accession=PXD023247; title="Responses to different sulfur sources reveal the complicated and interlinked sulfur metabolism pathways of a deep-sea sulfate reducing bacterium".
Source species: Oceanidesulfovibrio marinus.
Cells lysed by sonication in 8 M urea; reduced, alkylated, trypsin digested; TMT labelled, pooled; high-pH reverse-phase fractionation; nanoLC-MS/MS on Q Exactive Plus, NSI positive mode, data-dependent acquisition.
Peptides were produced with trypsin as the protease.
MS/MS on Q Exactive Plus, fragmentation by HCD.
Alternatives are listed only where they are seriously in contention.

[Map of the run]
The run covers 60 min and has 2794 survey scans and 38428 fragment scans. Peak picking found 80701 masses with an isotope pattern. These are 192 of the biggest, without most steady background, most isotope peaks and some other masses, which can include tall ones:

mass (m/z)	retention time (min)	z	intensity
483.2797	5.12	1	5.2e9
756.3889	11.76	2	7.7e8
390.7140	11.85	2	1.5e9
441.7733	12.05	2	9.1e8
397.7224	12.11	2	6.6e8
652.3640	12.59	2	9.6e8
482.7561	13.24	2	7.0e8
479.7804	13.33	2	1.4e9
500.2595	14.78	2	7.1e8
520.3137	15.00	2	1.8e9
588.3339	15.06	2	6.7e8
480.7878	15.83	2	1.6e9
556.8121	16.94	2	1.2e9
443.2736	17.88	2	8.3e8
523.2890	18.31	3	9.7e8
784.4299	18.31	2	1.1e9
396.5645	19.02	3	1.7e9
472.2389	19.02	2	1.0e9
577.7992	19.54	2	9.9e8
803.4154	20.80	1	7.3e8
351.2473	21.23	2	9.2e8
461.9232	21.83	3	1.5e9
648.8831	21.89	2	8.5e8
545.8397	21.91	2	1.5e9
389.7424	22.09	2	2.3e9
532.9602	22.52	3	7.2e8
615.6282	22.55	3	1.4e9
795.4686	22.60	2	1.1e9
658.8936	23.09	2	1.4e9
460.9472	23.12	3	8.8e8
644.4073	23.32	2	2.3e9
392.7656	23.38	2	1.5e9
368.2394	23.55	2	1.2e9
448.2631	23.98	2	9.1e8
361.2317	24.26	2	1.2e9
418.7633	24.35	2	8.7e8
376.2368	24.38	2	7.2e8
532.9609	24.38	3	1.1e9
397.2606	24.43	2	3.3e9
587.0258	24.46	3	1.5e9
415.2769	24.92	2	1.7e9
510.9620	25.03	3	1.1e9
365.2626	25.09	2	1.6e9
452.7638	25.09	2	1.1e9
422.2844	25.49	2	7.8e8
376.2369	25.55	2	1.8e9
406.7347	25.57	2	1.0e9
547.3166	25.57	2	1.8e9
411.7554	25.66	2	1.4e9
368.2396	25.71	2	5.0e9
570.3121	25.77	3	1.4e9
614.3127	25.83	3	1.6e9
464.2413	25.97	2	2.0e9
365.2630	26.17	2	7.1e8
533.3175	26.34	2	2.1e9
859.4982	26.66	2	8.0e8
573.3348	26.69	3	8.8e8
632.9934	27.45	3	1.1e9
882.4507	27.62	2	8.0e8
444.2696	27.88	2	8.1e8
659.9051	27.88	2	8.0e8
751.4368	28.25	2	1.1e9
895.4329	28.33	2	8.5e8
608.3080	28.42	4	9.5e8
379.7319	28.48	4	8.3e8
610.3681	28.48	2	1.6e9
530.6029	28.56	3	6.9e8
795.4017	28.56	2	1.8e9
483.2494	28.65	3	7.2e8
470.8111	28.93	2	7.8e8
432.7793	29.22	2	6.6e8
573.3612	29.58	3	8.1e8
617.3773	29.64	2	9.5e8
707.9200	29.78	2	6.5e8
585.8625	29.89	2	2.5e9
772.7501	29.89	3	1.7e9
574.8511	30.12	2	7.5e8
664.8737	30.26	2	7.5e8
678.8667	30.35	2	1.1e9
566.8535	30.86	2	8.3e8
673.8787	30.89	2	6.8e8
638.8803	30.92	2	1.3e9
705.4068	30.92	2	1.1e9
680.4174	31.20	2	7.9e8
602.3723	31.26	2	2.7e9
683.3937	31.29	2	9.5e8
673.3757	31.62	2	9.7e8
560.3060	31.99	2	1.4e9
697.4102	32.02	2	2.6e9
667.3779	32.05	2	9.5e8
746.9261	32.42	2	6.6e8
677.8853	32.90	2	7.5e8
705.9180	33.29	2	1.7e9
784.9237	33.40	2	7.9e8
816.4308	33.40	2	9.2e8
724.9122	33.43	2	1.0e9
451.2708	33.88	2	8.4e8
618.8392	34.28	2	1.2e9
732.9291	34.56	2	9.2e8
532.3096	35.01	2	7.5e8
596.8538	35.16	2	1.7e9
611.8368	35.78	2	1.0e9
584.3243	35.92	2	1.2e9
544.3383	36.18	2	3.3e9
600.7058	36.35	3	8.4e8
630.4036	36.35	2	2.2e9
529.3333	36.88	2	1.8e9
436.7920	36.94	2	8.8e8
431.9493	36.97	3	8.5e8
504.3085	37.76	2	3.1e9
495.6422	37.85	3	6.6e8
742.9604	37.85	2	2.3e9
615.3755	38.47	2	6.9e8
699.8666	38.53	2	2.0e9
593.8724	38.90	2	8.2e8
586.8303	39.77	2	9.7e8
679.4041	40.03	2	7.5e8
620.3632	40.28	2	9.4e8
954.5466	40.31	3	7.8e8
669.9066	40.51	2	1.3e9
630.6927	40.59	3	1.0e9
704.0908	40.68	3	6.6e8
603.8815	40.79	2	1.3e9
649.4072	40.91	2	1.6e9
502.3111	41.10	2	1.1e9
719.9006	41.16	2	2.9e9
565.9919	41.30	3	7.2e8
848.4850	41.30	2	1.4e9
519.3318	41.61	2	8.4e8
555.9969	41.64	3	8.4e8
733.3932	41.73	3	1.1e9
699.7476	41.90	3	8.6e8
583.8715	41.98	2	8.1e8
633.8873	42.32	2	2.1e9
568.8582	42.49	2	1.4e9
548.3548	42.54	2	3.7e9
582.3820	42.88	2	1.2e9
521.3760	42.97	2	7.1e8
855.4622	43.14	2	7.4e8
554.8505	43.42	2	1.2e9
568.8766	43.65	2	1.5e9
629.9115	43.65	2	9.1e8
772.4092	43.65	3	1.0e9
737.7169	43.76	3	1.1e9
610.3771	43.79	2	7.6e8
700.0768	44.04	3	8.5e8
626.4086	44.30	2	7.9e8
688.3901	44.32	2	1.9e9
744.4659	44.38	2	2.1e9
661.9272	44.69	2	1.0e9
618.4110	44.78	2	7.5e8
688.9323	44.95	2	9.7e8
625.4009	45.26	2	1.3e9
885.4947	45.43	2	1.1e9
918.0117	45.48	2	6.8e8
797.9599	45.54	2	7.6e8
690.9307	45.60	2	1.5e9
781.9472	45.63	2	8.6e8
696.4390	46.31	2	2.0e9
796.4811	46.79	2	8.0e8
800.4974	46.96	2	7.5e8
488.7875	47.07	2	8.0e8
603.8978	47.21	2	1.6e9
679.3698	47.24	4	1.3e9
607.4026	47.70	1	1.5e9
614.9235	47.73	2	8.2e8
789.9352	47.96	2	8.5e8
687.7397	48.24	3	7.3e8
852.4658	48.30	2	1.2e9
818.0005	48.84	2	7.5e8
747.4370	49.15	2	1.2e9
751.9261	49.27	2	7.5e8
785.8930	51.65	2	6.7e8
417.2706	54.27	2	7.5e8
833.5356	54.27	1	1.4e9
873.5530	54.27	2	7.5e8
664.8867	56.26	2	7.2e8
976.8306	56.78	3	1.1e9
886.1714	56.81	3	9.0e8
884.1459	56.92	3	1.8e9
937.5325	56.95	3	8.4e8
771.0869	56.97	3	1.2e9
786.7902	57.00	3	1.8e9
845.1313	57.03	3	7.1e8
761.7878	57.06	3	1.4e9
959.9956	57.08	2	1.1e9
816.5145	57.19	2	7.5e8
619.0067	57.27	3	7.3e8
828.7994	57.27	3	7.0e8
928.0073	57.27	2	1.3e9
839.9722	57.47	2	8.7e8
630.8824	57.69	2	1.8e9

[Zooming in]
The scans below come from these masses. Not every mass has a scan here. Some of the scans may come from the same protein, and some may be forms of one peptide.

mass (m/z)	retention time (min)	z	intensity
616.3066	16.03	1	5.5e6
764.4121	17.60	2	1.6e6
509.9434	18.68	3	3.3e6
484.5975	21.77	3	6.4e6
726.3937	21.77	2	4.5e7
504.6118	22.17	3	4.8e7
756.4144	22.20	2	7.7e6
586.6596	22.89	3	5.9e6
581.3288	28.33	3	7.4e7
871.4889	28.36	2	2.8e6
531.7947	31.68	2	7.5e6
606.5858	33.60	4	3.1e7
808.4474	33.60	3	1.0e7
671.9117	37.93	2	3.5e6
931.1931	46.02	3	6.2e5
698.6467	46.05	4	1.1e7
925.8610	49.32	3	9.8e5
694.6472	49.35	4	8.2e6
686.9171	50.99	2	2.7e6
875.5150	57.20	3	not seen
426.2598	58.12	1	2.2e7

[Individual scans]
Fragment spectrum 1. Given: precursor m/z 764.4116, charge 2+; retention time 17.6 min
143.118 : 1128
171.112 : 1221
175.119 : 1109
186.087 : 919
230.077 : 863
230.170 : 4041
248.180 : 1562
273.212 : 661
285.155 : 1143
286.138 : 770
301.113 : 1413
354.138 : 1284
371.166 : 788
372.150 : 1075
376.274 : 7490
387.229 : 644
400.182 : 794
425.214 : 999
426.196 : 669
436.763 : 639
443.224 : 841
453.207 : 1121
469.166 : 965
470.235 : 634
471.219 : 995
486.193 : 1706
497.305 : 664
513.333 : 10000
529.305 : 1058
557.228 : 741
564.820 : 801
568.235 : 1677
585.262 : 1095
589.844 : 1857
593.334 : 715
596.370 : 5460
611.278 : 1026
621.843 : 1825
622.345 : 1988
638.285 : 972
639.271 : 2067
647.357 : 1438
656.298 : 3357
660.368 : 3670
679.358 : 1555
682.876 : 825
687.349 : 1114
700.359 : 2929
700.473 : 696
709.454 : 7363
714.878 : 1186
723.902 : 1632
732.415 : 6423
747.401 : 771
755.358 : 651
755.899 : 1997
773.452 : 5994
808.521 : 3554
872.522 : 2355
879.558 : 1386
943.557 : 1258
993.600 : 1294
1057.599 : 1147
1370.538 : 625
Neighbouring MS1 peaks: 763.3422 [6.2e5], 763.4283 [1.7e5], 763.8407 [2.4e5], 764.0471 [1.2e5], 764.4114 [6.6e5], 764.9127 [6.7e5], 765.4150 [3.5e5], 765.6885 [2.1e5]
Ion assignments:
a2: 143.118
b2: 171.112
internal AN: 186.087
internal DGG: 230.077
whole tag: 230.170
internal NAV: 285.155
b3: 286.138
internal ADGG: 301.113
y1: 376.274
b5: 400.182
a6: 443.224
b6-H2O: 453.207
b6: 471.219
y7-CH4SO++: 497.305
y2: 513.333
y7++: 529.305
y8++: 564.820
b7-NH3: 568.235
b7: 585.262
y10-CH4SO++: 589.844
y9++: 593.334
y3-CH4SO: 596.370
y10++: 621.843
y10++ iso1: 622.345
b8-H2O: 638.285
b8-NH3: 639.271
y11-CH4SO++: 647.357
b8: 656.298
y3: 660.368
y11++: 679.358
y12-CH4SO++: 682.876
y4-CH4SO: 709.454
y12++: 714.878
parent-CH4SO++: 732.415
parent-NH3++: 755.899
y4: 773.452
y5-CH4SO: 808.521
y5: 872.522
y6-CH4SO: 879.558
y6: 943.557
y7-CH4SO: 993.600
y7: 1057.599
Best hit: VADGGANAVLM[Oxidation]HK[TMT6plex] [0.99]
Source protein: 2-amino-3,7-dideoxy-D-threo-hept-6-ulosonate synthase (DQK91_05055, A0A6P1ZNY8)

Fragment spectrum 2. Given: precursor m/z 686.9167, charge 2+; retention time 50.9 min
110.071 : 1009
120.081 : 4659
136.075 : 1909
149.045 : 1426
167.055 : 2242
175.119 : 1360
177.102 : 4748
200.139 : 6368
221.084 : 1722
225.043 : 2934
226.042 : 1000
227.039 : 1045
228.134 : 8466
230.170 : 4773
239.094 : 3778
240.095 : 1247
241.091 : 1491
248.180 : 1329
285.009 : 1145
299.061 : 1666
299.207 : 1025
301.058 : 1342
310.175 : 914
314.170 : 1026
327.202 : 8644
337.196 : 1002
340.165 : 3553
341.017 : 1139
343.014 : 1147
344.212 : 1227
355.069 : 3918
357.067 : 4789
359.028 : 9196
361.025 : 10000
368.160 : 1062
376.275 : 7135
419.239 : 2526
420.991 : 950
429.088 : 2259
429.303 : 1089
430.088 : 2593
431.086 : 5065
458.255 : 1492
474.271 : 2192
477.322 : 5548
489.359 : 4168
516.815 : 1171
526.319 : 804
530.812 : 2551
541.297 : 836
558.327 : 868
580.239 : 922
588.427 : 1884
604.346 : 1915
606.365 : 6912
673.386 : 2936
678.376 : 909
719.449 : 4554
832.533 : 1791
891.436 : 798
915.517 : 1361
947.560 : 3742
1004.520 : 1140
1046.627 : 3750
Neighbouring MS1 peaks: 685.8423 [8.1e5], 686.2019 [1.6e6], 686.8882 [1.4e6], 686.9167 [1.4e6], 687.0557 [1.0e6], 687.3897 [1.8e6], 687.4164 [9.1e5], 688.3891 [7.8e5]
Ion assignments:
a2: 200.139
b2: 228.134
whole tag: 230.170
a3: 299.207
b3-NH3: 310.175
internal VVD: 314.170
b3: 327.202
y1: 376.275
y2: 477.322
b5: 541.297
y3: 606.365
y4: 719.449
y5: 832.533
y6: 947.560
y7: 1046.627
Best hit: NLVVDLLETK[TMT6plex] [0.99]
Source protein: Universal stress protein (DQK91_10555, A0A6P1ZHB9)

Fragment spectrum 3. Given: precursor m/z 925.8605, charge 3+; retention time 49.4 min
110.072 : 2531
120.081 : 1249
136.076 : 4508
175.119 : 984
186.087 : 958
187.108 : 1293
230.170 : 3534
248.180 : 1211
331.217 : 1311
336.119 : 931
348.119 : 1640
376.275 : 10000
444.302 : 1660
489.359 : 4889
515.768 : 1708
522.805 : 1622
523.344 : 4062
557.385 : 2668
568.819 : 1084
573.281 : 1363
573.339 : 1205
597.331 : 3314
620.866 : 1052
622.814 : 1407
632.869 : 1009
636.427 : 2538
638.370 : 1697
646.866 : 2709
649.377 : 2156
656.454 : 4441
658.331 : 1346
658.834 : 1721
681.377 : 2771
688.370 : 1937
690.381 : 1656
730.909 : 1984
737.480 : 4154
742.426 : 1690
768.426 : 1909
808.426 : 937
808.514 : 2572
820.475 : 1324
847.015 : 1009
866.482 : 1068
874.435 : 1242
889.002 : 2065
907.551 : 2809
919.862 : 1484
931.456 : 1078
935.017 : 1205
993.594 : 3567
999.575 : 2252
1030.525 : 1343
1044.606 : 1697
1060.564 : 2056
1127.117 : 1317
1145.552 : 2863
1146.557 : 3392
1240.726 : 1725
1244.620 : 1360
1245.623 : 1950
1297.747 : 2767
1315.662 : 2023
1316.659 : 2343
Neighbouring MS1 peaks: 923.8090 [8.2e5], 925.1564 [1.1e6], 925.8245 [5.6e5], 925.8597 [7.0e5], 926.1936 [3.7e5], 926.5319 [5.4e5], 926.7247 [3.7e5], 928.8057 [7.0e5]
Ion assignments:
H immonium: 110.072
F immonium: 120.081
internal VS: 187.108
whole tag: 230.170
b1: 331.217
y1: 376.275
b2: 444.302
y7++: 522.805
y2: 523.344
b3: 557.385
b8++: 568.819
b9++: 597.331
y9++: 620.866
y3: 638.370
b10++: 646.866
y10++: 649.377
b4: 656.454
b11-H2O++: 681.377
b11++: 690.381
b12-H2O++: 730.909
y12++: 742.426
b13++: 768.426
y14++: 820.475
b15++: 866.482
y15++: 889.002
y6: 907.551
parent-H2O+++: 919.862
b16++: 935.017
b7: 999.575
y7: 1044.606
y18++: 1060.564
b20++: 1127.117
y9: 1240.726
y10: 1297.747
Best hit: [TMT6plex]-TIIVPMDHGVSVGPVHGLVDFK[TMT6plex] [0.99]
Source protein: 2-amino-3,7-dideoxy-D-threo-hept-6-ulosonate synthase (DQK91_05055, A0A6P1ZNY8)

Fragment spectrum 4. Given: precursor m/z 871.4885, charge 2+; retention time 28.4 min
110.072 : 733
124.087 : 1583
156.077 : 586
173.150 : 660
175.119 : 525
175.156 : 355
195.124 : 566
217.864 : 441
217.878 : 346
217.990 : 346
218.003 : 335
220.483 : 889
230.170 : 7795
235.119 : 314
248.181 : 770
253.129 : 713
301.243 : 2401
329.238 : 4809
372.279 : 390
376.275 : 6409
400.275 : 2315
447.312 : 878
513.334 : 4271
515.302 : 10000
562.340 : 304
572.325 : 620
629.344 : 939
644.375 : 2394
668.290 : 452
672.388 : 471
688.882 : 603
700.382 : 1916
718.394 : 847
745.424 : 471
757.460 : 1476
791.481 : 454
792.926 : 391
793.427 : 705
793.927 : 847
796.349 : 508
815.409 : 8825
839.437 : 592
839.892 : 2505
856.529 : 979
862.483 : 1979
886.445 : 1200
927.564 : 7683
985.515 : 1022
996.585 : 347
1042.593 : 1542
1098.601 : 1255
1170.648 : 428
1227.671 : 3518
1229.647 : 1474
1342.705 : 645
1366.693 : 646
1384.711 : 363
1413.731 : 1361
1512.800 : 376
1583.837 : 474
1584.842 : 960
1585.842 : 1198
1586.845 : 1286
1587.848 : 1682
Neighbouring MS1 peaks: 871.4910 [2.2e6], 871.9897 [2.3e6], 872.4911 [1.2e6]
Ion assignments:
H immonium: 110.072
whole tag: 230.170
a1: 301.243
b1: 329.238
a2: 372.279
y1: 376.275
b2: 400.275
y2: 513.334
b3: 515.302
b4: 572.325
b5: 629.344
y3: 644.375
a6: 672.388
b6: 700.382
y4: 757.460
b7: 815.409
y5: 856.529
parent-H2O++: 862.483
b8: 886.445
y6: 927.564
b9: 985.515
y7: 1042.593
b10: 1098.601
y9: 1170.648
y10: 1227.671
b11: 1229.647
y11: 1342.705
b12: 1366.693
y12: 1413.731
Best hit: [TMT6plex]-VADGGAN[Deamidated]AVLMHK[TMT6plex] [0.99]
Source protein: 2-amino-3,7-dideoxy-D-threo-hept-6-ulosonate synthase (DQK91_05055, A0A6P1ZNY8)

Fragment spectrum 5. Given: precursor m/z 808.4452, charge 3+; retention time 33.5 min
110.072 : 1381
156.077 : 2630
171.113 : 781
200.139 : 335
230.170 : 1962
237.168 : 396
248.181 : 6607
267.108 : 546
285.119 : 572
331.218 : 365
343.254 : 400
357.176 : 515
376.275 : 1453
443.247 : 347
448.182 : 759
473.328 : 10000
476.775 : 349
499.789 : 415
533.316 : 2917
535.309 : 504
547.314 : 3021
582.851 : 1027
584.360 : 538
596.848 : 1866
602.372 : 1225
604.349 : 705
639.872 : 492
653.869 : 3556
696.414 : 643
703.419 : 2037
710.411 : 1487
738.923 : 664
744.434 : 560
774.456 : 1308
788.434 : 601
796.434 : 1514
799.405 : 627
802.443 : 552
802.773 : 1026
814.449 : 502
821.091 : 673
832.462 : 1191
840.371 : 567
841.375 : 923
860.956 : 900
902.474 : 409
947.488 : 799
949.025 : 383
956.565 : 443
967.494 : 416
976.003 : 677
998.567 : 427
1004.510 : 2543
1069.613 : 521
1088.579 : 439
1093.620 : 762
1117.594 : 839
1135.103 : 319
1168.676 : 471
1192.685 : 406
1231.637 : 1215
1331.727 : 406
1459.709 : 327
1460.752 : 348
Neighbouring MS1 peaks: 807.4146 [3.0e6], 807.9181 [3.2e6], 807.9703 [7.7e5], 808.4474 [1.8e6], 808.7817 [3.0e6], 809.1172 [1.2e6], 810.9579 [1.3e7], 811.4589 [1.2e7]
Ion assignments:
H immonium: 110.072
internal AV: 171.113
whole tag: 230.170
y2++: 237.168
b1: 343.254
internal ADAV: 357.176
y1: 376.275
y2: 473.328
b9++: 547.314
y3-H2O: 584.360
b10++: 596.848
y3: 602.372
b11++: 653.869
y4: 703.419
b12++: 710.411
b13++: 738.923
b14++: 796.434
parent-H2O+++: 802.443
parent-NH3+++: 802.773
y5-H2O: 814.449
y5: 832.462
b15++: 860.956
b16-H2O++: 902.474
y6: 947.488
b8: 956.565
b17-NH3++: 967.494
b17++: 976.003
y7: 1004.510
b9: 1093.620
y8: 1117.594
b10: 1192.685
y9: 1231.637
Best hit: [TMT6plex]-LGADAVSLHVNLGDETEPK[TMT6plex] [0.99]
Source protein: 2-amino-3,7-dideoxy-D-threo-hept-6-ulosonate synthase (DQK91_05055, A0A6P1ZNY8)

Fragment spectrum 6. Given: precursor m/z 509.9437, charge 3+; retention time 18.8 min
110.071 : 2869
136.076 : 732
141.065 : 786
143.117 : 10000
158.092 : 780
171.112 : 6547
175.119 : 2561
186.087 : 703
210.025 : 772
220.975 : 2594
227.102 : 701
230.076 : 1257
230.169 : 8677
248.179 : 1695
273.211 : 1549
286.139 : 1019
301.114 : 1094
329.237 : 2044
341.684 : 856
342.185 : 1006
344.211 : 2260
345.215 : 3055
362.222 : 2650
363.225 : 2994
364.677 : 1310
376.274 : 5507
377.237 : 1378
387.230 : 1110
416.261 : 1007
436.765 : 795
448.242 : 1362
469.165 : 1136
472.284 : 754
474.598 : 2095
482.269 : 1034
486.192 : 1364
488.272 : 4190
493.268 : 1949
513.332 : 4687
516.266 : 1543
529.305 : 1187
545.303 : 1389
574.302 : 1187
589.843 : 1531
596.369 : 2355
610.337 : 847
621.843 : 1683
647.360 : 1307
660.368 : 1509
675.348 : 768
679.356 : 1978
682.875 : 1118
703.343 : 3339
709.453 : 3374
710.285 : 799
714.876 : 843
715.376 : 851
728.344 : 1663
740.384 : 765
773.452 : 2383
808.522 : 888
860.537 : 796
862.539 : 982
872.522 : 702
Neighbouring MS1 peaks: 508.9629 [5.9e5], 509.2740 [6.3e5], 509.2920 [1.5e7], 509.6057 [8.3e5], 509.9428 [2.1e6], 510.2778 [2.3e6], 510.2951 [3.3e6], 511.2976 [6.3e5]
The same neutral mass as scan 1, at another charge. Shared peaks include that scan's y2, y3, y4, y5, y7++, y10++, y11++ and y12++.
Ion assignments:
H immonium: 110.071
a2: 143.117
b2: 171.112
internal GGA: 186.087
internal DGG: 230.076
whole tag: 230.169
b3: 286.139
internal ADGG: 301.114
y1: 376.274
y4++: 387.230
y5++: 436.765
y6++: 472.284
y2: 513.332
y7++: 529.305
y10-CH4SO++: 589.843
y3-CH4SO: 596.369
y10++: 621.843
y11-CH4SO++: 647.360
y3: 660.368
y11++: 679.356
y12-CH4SO++: 682.875
y4-CH4SO: 709.453
y12++: 714.876
y12++ iso1: 715.376
y4: 773.452
y5-CH4SO: 808.522
y5: 872.522
Best hit: VADGGANAVLM[Oxidation]HK[TMT6plex] [0.99]
Source protein: 2-amino-3,7-dideoxy-D-threo-hept-6-ulosonate synthase (DQK91_05055, A0A6P1ZNY8)

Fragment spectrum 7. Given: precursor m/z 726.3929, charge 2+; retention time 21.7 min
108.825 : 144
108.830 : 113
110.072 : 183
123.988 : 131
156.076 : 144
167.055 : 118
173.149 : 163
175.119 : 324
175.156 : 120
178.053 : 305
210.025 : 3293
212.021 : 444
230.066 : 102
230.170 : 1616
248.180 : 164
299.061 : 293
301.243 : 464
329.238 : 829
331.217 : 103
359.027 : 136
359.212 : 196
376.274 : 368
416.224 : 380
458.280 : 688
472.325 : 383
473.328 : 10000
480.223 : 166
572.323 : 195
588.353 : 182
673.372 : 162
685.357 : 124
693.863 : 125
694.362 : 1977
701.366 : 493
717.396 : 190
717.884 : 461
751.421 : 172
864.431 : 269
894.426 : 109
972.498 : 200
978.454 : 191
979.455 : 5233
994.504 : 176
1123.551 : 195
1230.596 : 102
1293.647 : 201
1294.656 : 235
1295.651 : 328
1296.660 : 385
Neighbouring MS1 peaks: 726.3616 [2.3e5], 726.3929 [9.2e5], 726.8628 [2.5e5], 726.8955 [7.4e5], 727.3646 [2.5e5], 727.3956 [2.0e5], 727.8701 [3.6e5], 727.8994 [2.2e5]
Ion assignments:
whole tag: 230.170
a1: 301.243
b1: 329.238
y1: 376.274
b2: 458.280
y2: 473.328
b3: 572.323
y3: 588.353
a4: 673.372
b4: 701.366
parent-NH3++: 717.884
y4: 751.421
b5: 864.431
b6: 979.455
y6: 994.504
y7: 1123.551
Best hit: [TMT6plex]-VENEYDPK[TMT6plex] [0.99]
Source protein: 2-amino-3,7-dideoxy-D-threo-hept-6-ulosonate synthase (DQK91_05055, A0A6P1ZNY8)

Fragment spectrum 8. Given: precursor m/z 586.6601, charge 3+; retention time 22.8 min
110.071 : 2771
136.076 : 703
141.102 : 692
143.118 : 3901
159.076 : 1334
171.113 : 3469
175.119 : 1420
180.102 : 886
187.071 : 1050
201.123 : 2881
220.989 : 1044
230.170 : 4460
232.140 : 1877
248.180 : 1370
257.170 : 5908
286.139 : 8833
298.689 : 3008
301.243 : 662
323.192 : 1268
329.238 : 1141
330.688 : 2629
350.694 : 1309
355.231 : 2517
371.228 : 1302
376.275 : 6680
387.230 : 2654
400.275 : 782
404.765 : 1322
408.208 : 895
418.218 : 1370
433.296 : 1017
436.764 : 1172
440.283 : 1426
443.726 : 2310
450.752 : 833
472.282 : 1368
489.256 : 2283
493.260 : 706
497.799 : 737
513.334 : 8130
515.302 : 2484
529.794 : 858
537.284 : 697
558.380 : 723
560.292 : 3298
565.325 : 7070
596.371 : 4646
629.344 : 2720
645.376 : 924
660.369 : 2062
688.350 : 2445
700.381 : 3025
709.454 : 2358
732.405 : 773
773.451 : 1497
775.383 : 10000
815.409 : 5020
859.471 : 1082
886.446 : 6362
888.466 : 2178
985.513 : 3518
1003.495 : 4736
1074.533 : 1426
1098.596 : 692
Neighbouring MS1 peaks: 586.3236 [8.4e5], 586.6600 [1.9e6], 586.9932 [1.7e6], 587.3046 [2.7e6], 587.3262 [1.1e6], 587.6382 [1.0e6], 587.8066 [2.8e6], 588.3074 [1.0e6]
Relative to scan 4, this peptide measures about 16.00 Da heavier. The peaks in common include scan 4's b5, b6, b7, b8, b9, b10, y1 and y2. Shifted by that mass: scan 4's y3 to 660.369, y4 to 773.451.
Ion assignments:
H immonium: 110.071
internal AV-CO: 143.118
internal AD-CO: 159.076
internal AV: 171.113
internal AD: 187.071
whole tag: 230.170
y2++: 257.170
internal N[Deamidated]AV: 286.139
y3-CH4SO++: 298.689
a1: 301.243
b1: 329.238
y3++: 330.688
y4-CH4SO++: 355.231
y1: 376.275
y4++: 387.230
b2: 400.275
y5-CH4SO++: 404.765
y5++: 436.764
y6-CH4SO++: 440.283
y6++: 472.282
y7-CH4SO++: 497.799
y2: 513.334
b3: 515.302
y7++: 529.794
parent-CH4SO+++: 565.325
y3-CH4SO: 596.371
b5: 629.344
y3: 660.369
b6: 700.381
y4-CH4SO: 709.454
y4: 773.451
b7: 815.409
b8: 886.446
b9: 985.513
b10: 1098.596
Best hit: [TMT6plex]-VADGGAN[Deamidated]AVLM[Oxidation]HK[TMT6plex] [0.99]
Source protein: 2-amino-3,7-dideoxy-D-threo-hept-6-ulosonate synthase (DQK91_05055, A0A6P1ZNY8)

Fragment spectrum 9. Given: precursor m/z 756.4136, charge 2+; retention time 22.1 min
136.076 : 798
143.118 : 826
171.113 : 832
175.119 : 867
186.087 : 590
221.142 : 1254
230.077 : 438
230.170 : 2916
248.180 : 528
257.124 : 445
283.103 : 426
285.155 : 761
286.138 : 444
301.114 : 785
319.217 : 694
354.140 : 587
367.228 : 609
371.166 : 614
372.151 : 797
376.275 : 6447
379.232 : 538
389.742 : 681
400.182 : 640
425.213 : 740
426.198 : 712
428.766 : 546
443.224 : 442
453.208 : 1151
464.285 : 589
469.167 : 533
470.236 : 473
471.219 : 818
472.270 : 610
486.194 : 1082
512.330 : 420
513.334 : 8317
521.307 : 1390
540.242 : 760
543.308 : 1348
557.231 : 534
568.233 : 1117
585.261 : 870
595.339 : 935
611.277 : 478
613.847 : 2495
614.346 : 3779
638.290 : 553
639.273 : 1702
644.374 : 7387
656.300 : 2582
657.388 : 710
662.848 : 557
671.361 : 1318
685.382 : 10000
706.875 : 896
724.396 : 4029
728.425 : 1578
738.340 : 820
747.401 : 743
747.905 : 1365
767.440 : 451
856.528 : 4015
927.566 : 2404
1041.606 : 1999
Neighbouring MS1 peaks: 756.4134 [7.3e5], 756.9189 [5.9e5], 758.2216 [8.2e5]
Compared with scan 1, the neutral mass is about 16.00 Da lighter. Shared peaks include scan 1's b2, b3, b5, b6, b7, b8, y1 and y2. Shifted by that mass, divided by the ion's charge: scan 1's y3 to 644.374, y5 to 856.528, y6 to 927.566, y7 to 1041.606, y7++ to 521.307.
Ion assignments:
a2: 143.118
b2: 171.113
internal AN: 186.087
internal DGG: 230.077
whole tag: 230.170
internal ANA: 257.124
internal NAV: 285.155
b3: 286.138
internal ADGG: 301.114
y1: 376.275
b5: 400.182
a6: 443.224
b6-H2O: 453.208
y6++: 464.285
b6: 471.219
y2: 513.334
y7++: 521.307
b7-NH3: 568.233
b7: 585.261
y10++: 613.847
y10++ iso1: 614.346
b8-H2O: 638.290
b8-NH3: 639.273
y3: 644.374
b8: 656.300
y11-NH3++: 662.848
y11++: 671.361
y12++: 706.875
b9-NH3: 738.340
parent-H2O++: 747.401
parent-NH3++: 747.905
y5: 856.528
y6: 927.566
y7: 1041.606
Best hit: VADGGANAVLMHK[TMT6plex] [0.99]
Source protein: 2-amino-3,7-dideoxy-D-threo-hept-6-ulosonate synthase (DQK91_05055, A0A6P1ZNY8)

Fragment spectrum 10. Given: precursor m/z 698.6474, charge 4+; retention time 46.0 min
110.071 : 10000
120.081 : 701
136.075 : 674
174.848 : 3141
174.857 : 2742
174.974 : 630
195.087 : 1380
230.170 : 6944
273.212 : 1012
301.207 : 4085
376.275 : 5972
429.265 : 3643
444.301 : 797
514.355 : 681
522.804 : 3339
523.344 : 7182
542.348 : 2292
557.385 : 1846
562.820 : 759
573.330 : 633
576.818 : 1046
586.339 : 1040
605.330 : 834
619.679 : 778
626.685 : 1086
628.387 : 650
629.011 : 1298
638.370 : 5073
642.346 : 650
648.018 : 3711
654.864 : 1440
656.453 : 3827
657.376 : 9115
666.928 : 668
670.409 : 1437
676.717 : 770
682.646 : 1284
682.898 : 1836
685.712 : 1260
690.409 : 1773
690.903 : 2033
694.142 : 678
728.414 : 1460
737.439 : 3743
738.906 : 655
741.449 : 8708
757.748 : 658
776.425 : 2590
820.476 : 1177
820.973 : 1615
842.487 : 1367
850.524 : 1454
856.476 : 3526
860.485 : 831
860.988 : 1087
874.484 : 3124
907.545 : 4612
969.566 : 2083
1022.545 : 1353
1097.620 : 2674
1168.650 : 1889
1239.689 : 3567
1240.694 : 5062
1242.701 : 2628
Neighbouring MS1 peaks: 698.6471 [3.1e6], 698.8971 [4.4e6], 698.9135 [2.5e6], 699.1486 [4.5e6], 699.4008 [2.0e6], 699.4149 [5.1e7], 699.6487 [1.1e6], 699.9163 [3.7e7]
Relative to scan 3, this peptide measures about 16.00 Da heavier. Recurring here: that scan's b3, b4, y1, y2, y3, y6, y7++ and y14++. Moved by the same mass, divided by the ion's charge: scan 3's b8++ to 576.818, b9++ to 605.330, b10++ to 654.864, b13++ to 776.425, b15++ to 874.484.
Ion assignments:
H immonium: 110.071
F immonium: 120.081
internal HG: 195.087
whole tag: 230.170
y1: 376.275
b2: 444.301
y7++: 522.804
y2: 523.344
b3: 557.385
b8++: 576.818
b9++: 605.330
b16+++: 629.011
y3: 638.370
b17+++: 648.018
b10++: 654.864
b4: 656.453
parent-CH4SO++++: 682.646
parent-CH4SO++++ iso1: 682.898
b18+++: 685.712
parent-H2O++++: 694.142
y4: 737.439
b12-H2O++: 738.906
b13++: 776.425
y14++: 820.476
y14++ iso1: 820.973
y5: 850.524
b15++: 874.484
y6: 907.545
Best hit: [TMT6plex]-TIIVPM[Oxidation]DHGVSVGPVHGLVDFK[TMT6plex] [0.99]
Source protein: 2-amino-3,7-dideoxy-D-threo-hept-6-ulosonate synthase (DQK91_05055, A0A6P1ZNY8)
Probable co-eluting peptide: [TMT6plex]-AQIDAFFK[TMT6plex] [z=2] - b2 429.265, b3 542.348, b4 657.376, y3 670.409, b5 728.414, y4 741.449, y5 856.476, y6 969.566, b7 1022.545, y7 1097.620

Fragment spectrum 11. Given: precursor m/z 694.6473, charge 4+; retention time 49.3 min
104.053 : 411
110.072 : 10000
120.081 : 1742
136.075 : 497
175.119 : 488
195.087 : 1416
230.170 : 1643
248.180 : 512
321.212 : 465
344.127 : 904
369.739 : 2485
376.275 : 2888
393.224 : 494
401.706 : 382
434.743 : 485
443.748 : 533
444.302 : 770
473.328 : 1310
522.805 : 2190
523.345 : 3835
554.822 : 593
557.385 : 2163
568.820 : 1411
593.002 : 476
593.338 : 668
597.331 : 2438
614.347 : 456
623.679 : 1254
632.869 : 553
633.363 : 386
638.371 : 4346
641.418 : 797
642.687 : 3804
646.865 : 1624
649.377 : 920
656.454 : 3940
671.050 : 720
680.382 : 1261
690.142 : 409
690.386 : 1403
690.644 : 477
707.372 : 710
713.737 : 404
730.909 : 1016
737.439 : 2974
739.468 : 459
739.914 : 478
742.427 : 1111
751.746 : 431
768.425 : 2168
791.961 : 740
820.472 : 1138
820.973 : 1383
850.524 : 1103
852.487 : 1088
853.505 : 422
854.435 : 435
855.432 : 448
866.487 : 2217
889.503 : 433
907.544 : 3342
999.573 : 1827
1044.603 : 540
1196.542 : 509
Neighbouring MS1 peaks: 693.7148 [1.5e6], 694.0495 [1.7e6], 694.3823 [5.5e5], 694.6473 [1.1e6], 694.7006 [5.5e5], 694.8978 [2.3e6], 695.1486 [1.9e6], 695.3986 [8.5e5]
Same neutral mass as scan 3, at another charge and at about the same time. Shared peaks include scan 3's y2, y3, y6, y7, y7++, y10++, y12++ and y14++.
Ion assignments:
M immonium: 104.053
H immonium: 110.072
F immonium: 120.081
internal HG: 195.087
whole tag: 230.170
internal PMD: 344.127
y1: 376.275
b2: 444.302
y7++: 522.805
y2: 523.345
b3: 557.385
b8++: 568.820
y15+++: 593.002
y15+++ iso1: 593.338
b9++: 597.331
b16+++: 623.679
y3: 638.371
b17+++: 642.687
b10++: 646.865
y10++: 649.377
b4: 656.454
b18+++: 680.382
parent-H2O++++: 690.142
b11++: 690.386
y18+++: 707.372
b12-H2O++: 730.909
y4: 737.439
b12++: 739.914
y12++: 742.427
b20+++: 751.746
b13++: 768.425
y13++: 791.961
y14++: 820.472
y14++ iso1: 820.973
y5: 850.524
b15++: 866.487
y6: 907.544
b7: 999.573
y7: 1044.603
Best hit: [TMT6plex]-TIIVPMDHGVSVGPVHGLVDFK[TMT6plex] [0.99]
Source protein: 2-amino-3,7-dideoxy-D-threo-hept-6-ulosonate synthase (DQK91_05055, A0A6P1ZNY8)

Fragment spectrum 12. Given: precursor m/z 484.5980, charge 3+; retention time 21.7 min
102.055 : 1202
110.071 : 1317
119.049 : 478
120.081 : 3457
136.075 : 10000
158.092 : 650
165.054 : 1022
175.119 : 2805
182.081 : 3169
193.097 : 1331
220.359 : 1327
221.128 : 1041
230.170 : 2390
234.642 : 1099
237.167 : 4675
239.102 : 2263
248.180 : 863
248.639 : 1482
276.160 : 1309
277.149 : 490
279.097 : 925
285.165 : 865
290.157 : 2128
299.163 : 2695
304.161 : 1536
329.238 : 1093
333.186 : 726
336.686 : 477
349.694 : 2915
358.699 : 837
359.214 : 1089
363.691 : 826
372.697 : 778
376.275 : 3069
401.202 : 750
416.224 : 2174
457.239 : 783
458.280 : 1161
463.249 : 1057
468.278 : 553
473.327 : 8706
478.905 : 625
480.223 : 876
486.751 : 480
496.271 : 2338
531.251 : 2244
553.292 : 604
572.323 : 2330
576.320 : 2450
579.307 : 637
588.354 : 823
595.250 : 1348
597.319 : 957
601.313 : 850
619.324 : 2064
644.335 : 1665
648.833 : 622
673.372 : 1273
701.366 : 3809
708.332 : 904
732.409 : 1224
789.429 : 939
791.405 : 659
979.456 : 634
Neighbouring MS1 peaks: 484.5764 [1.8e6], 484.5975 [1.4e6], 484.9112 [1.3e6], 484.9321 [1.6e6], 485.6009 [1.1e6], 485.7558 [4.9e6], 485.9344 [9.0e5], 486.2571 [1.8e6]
The same neutral mass as scan 7, at another charge and at about the same time. The peaks in common include scan 7's b1, b2, b3, b4, b6, y1, y2 and y3.
Ion assignments:
E immonium: 102.055
Y immonium: 136.075
whole tag: 230.170
y2++: 237.167
b1: 329.238
y1: 376.275
b2: 458.280
y2: 473.327
b3: 572.323
y3: 588.354
a4: 673.372
b4: 701.366
b6: 979.456
Best hit: [TMT6plex]-VENEYDPK[TMT6plex] [0.99]
Source protein: 2-amino-3,7-dideoxy-D-threo-hept-6-ulosonate synthase (DQK91_05055, A0A6P1ZNY8)

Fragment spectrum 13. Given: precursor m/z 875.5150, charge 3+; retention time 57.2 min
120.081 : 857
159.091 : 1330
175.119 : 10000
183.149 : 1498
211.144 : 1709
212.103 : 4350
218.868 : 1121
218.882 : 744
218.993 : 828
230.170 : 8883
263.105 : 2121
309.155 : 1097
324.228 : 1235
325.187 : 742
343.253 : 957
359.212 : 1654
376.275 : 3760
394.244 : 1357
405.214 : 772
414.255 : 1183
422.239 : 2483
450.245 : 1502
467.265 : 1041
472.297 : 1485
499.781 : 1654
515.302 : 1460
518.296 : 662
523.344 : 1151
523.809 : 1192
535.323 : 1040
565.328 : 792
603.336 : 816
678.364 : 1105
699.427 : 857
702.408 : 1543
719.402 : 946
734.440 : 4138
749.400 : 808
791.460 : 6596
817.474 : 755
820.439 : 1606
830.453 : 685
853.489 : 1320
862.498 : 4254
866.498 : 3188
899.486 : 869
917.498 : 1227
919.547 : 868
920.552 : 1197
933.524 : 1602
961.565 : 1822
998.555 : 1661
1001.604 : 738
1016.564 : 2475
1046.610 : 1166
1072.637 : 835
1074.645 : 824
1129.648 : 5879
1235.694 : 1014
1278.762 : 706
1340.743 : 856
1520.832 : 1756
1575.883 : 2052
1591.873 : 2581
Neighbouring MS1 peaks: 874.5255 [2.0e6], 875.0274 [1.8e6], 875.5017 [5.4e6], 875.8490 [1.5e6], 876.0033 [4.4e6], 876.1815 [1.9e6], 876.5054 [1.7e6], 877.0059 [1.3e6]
Ion assignments:
F immonium: 120.081
whole tag: 230.170
internal PNP: 309.155
internal PLL: 324.228
internal LPN: 325.187
y4-NH3++: 359.212
y1: 376.275
internal LPNP: 422.239
y2: 523.344
internal PNPLL: 535.323
b3: 603.336
b4: 702.408
y4: 734.440
y5: 791.460
y6: 862.498
b6-H2O: 899.486
b6: 917.498
y7: 961.565
b7-H2O: 998.555
b7: 1016.564
y8: 1074.645
b8: 1129.648
b10: 1340.743
Best hit: [TMT6plex]-MELVQSVLPNPLLVAGPNFK[TMT6plex] [0.98]
Source protein: Universal stress protein (DQK91_10555, A0A6P1ZHB9)

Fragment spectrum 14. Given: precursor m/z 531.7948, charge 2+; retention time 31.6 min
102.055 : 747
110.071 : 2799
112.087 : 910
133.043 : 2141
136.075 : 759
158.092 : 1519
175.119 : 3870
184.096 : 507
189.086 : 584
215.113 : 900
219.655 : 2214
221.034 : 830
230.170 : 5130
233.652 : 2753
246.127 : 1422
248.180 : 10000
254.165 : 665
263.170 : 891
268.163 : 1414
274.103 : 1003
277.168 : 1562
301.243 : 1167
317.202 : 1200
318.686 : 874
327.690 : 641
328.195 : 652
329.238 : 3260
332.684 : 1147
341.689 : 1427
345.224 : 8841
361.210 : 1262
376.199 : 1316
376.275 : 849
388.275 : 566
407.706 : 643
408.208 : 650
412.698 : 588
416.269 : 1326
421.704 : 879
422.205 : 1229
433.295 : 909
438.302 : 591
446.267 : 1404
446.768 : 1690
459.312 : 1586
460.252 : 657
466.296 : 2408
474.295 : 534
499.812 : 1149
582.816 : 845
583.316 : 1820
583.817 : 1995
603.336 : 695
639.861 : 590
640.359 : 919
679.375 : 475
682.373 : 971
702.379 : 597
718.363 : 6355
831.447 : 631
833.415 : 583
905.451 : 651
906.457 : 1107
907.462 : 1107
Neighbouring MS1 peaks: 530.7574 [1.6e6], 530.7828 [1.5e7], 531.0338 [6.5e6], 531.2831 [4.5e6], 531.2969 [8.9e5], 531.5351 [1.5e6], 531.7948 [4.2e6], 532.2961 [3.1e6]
Ion assignments:
E immonium: 102.055
R-NH3 immonium: 112.087
y1-NH3: 158.092
y1: 175.119
y2-NH3: 215.113
whole tag: 230.170
y3-NH3: 328.195
y3: 345.224
b1: 361.210
y4: 460.252
b2: 474.295
b3: 603.336
y6: 702.379
b4: 718.363
b5: 831.447
Best hit: [TMT6plex]-MLEDLGR [0.99]
Source protein: 2-amino-3,7-dideoxy-D-threo-hept-6-ulosonate synthase (DQK91_05055, A0A6P1ZNY8)

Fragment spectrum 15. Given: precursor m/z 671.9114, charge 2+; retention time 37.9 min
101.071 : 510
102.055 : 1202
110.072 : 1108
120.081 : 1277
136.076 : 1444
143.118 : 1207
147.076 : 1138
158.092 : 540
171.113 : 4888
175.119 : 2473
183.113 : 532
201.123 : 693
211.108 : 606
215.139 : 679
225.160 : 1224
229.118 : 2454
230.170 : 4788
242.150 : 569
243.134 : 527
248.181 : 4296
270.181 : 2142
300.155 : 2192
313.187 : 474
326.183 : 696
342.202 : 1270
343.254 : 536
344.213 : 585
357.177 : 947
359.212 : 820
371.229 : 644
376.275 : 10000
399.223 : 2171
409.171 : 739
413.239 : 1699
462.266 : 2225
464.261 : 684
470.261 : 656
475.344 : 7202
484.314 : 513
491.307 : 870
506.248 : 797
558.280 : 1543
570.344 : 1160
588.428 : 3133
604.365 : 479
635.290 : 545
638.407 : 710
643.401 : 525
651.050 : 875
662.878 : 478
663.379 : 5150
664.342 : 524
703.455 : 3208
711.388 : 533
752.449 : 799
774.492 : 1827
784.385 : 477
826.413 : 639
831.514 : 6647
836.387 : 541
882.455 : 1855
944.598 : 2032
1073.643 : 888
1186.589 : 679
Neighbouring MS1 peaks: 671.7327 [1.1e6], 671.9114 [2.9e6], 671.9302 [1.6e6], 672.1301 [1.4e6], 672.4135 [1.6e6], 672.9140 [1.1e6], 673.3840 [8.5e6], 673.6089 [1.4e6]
Ion assignments:
E immonium: 102.055
a2: 143.118
b2: 171.113
internal VE-CO: 201.123
internal VE-H2O: 211.108
internal EL-CO: 215.139
internal VE: 229.118
whole tag: 230.170
internal LGA: 242.150
internal EL: 243.134
b3: 270.181
internal AVE: 300.155
internal VEL: 342.202
internal LGAD: 357.177
a4: 371.229
y1: 376.275
b4: 399.223
internal AVEL: 413.239
y2: 475.344
y3: 588.428
y4: 703.455
y5: 774.492
y6: 831.514
y7: 944.598
y8: 1073.643
Best hit: VAVELGADIVK[TMT6plex] [0.99]
Source protein: 2-amino-3,7-dideoxy-D-threo-hept-6-ulosonate synthase (DQK91_05055, A0A6P1ZNY8)

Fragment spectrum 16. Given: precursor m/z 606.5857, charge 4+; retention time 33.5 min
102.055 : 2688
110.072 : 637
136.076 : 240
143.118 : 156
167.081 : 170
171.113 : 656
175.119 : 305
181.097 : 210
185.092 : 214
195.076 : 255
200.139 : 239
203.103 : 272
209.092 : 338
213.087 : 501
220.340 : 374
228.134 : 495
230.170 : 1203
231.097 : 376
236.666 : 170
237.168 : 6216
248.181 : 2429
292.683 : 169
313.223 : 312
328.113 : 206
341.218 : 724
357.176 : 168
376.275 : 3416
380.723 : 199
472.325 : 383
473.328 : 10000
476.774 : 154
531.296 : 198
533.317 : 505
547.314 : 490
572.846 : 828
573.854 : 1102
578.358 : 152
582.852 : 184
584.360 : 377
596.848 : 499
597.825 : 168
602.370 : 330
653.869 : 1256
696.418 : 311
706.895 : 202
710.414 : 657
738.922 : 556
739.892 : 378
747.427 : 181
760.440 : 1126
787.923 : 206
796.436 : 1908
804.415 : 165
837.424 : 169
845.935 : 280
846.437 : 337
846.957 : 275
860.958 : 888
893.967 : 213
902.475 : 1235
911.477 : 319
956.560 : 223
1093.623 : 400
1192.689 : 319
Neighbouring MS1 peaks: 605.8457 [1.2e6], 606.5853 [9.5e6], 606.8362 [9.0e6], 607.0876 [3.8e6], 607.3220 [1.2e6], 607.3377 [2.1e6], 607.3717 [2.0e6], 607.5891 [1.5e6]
The same neutral mass as scan 5, in a different charge state and at about the same time. Recurring here: that scan's b12++, b13++, b14++, b15++, y1, y2, y2++ and y3.
Ion assignments:
E immonium: 102.055
H immonium: 110.072
internal AV-CO: 143.118
internal AV: 171.113
internal NL-CO: 200.139
internal ET-CO: 203.103
internal ET-H2O: 213.087
internal NL: 228.134
whole tag: 230.170
internal ET: 231.097
y2++: 237.168
y3-H2O++: 292.683
internal ADAV: 357.176
y1: 376.275
y2: 473.328
b9++: 547.314
y3-H2O: 584.360
b10++: 596.848
y3: 602.370
b11++: 653.869
b12++: 710.414
b13++: 738.922
b14-NH3++: 787.923
b14++: 796.436
b15++: 860.958
b16-H2O++: 902.475
b16++: 911.477
b8: 956.560
b9: 1093.623
b10: 1192.689
Best hit: [TMT6plex]-LGADAVSLHVNLGDETEPK[TMT6plex] [0.99]
Source protein: 2-amino-3,7-dideoxy-D-threo-hept-6-ulosonate synthase (DQK91_05055, A0A6P1ZNY8)

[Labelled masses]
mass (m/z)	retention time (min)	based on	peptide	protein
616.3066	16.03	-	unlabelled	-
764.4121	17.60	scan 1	VADGGANAVLM[Oxidation]HK[TMT6plex]	2-amino-3,7-dideoxy-D-threo-hept-6-ulosonate synthase (A0A6P1ZNY8)
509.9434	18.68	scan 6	VADGGANAVLM[Oxidation]HK[TMT6plex]	2-amino-3,7-dideoxy-D-threo-hept-6-ulosonate synthase (A0A6P1ZNY8)
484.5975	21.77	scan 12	[TMT6plex]-VENEYDPK[TMT6plex]	2-amino-3,7-dideoxy-D-threo-hept-6-ulosonate synthase (A0A6P1ZNY8)
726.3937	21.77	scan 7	[TMT6plex]-VENEYDPK[TMT6plex]	2-amino-3,7-dideoxy-D-threo-hept-6-ulosonate synthase (A0A6P1ZNY8)
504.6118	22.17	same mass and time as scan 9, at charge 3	VADGGANAVLMHK[TMT6plex]	2-amino-3,7-dideoxy-D-threo-hept-6-ulosonate synthase (A0A6P1ZNY8)
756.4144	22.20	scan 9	VADGGANAVLMHK[TMT6plex]	2-amino-3,7-dideoxy-D-threo-hept-6-ulosonate synthase (A0A6P1ZNY8)
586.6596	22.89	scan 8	[TMT6plex]-VADGGAN[Deamidated]AVLM[Oxidation]HK[TMT6plex]	2-amino-3,7-dideoxy-D-threo-hept-6-ulosonate synthase (A0A6P1ZNY8)
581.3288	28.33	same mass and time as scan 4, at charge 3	[TMT6plex]-VADGGAN[Deamidated]AVLMHK[TMT6plex]	2-amino-3,7-dideoxy-D-threo-hept-6-ulosonate synthase (A0A6P1ZNY8)
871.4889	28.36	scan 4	[TMT6plex]-VADGGAN[Deamidated]AVLMHK[TMT6plex]	2-amino-3,7-dideoxy-D-threo-hept-6-ulosonate synthase (A0A6P1ZNY8)
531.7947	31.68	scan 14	[TMT6plex]-MLEDLGR	2-amino-3,7-dideoxy-D-threo-hept-6-ulosonate synthase (A0A6P1ZNY8)
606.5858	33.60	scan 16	[TMT6plex]-LGADAVSLHVNLGDETEPK[TMT6plex]	2-amino-3,7-dideoxy-D-threo-hept-6-ulosonate synthase (A0A6P1ZNY8)
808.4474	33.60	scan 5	[TMT6plex]-LGADAVSLHVNLGDETEPK[TMT6plex]	2-amino-3,7-dideoxy-D-threo-hept-6-ulosonate synthase (A0A6P1ZNY8)
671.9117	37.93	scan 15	VAVELGADIVK[TMT6plex]	2-amino-3,7-dideoxy-D-threo-hept-6-ulosonate synthase (A0A6P1ZNY8)
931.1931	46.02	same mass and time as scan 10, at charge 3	[TMT6plex]-TIIVPM[Oxidation]DHGVSVGPVHGLVDFK[TMT6plex]	2-amino-3,7-dideoxy-D-threo-hept-6-ulosonate synthase (A0A6P1ZNY8)
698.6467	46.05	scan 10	[TMT6plex]-TIIVPM[Oxidation]DHGVSVGPVHGLVDFK[TMT6plex]	2-amino-3,7-dideoxy-D-threo-hept-6-ulosonate synthase (A0A6P1ZNY8)
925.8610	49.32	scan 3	[TMT6plex]-TIIVPMDHGVSVGPVHGLVDFK[TMT6plex]	2-amino-3,7-dideoxy-D-threo-hept-6-ulosonate synthase (A0A6P1ZNY8)
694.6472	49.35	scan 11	[TMT6plex]-TIIVPMDHGVSVGPVHGLVDFK[TMT6plex]	2-amino-3,7-dideoxy-D-threo-hept-6-ulosonate synthase (A0A6P1ZNY8)
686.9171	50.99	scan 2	NLVVDLLETK[TMT6plex]	Universal stress protein (A0A6P1ZHB9)
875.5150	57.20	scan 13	[TMT6plex]-MELVQSVLPNPLLVAGPNFK[TMT6plex]	Universal stress protein (A0A6P1ZHB9)
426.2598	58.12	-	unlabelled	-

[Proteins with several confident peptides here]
- Scans 1, 3, 4, 5, 6, 7, 8, 9, 10, 11, 12, 14, 15 and 16: 6 peptides of 2-amino-3,7-dideoxy-D-threo-hept-6-ulosonate synthase (DQK91_05055, A0A6P1ZNY8). These scans cover residues 20-41, 47-59, 104-129, 152-159 and 167-177 of its 268 residues.
- Scans 2 and 13: 2 peptides of Universal stress protein (DQK91_10555, A0A6P1ZHB9). These scans cover residues 78-87 and 251-270 of its 285 residues.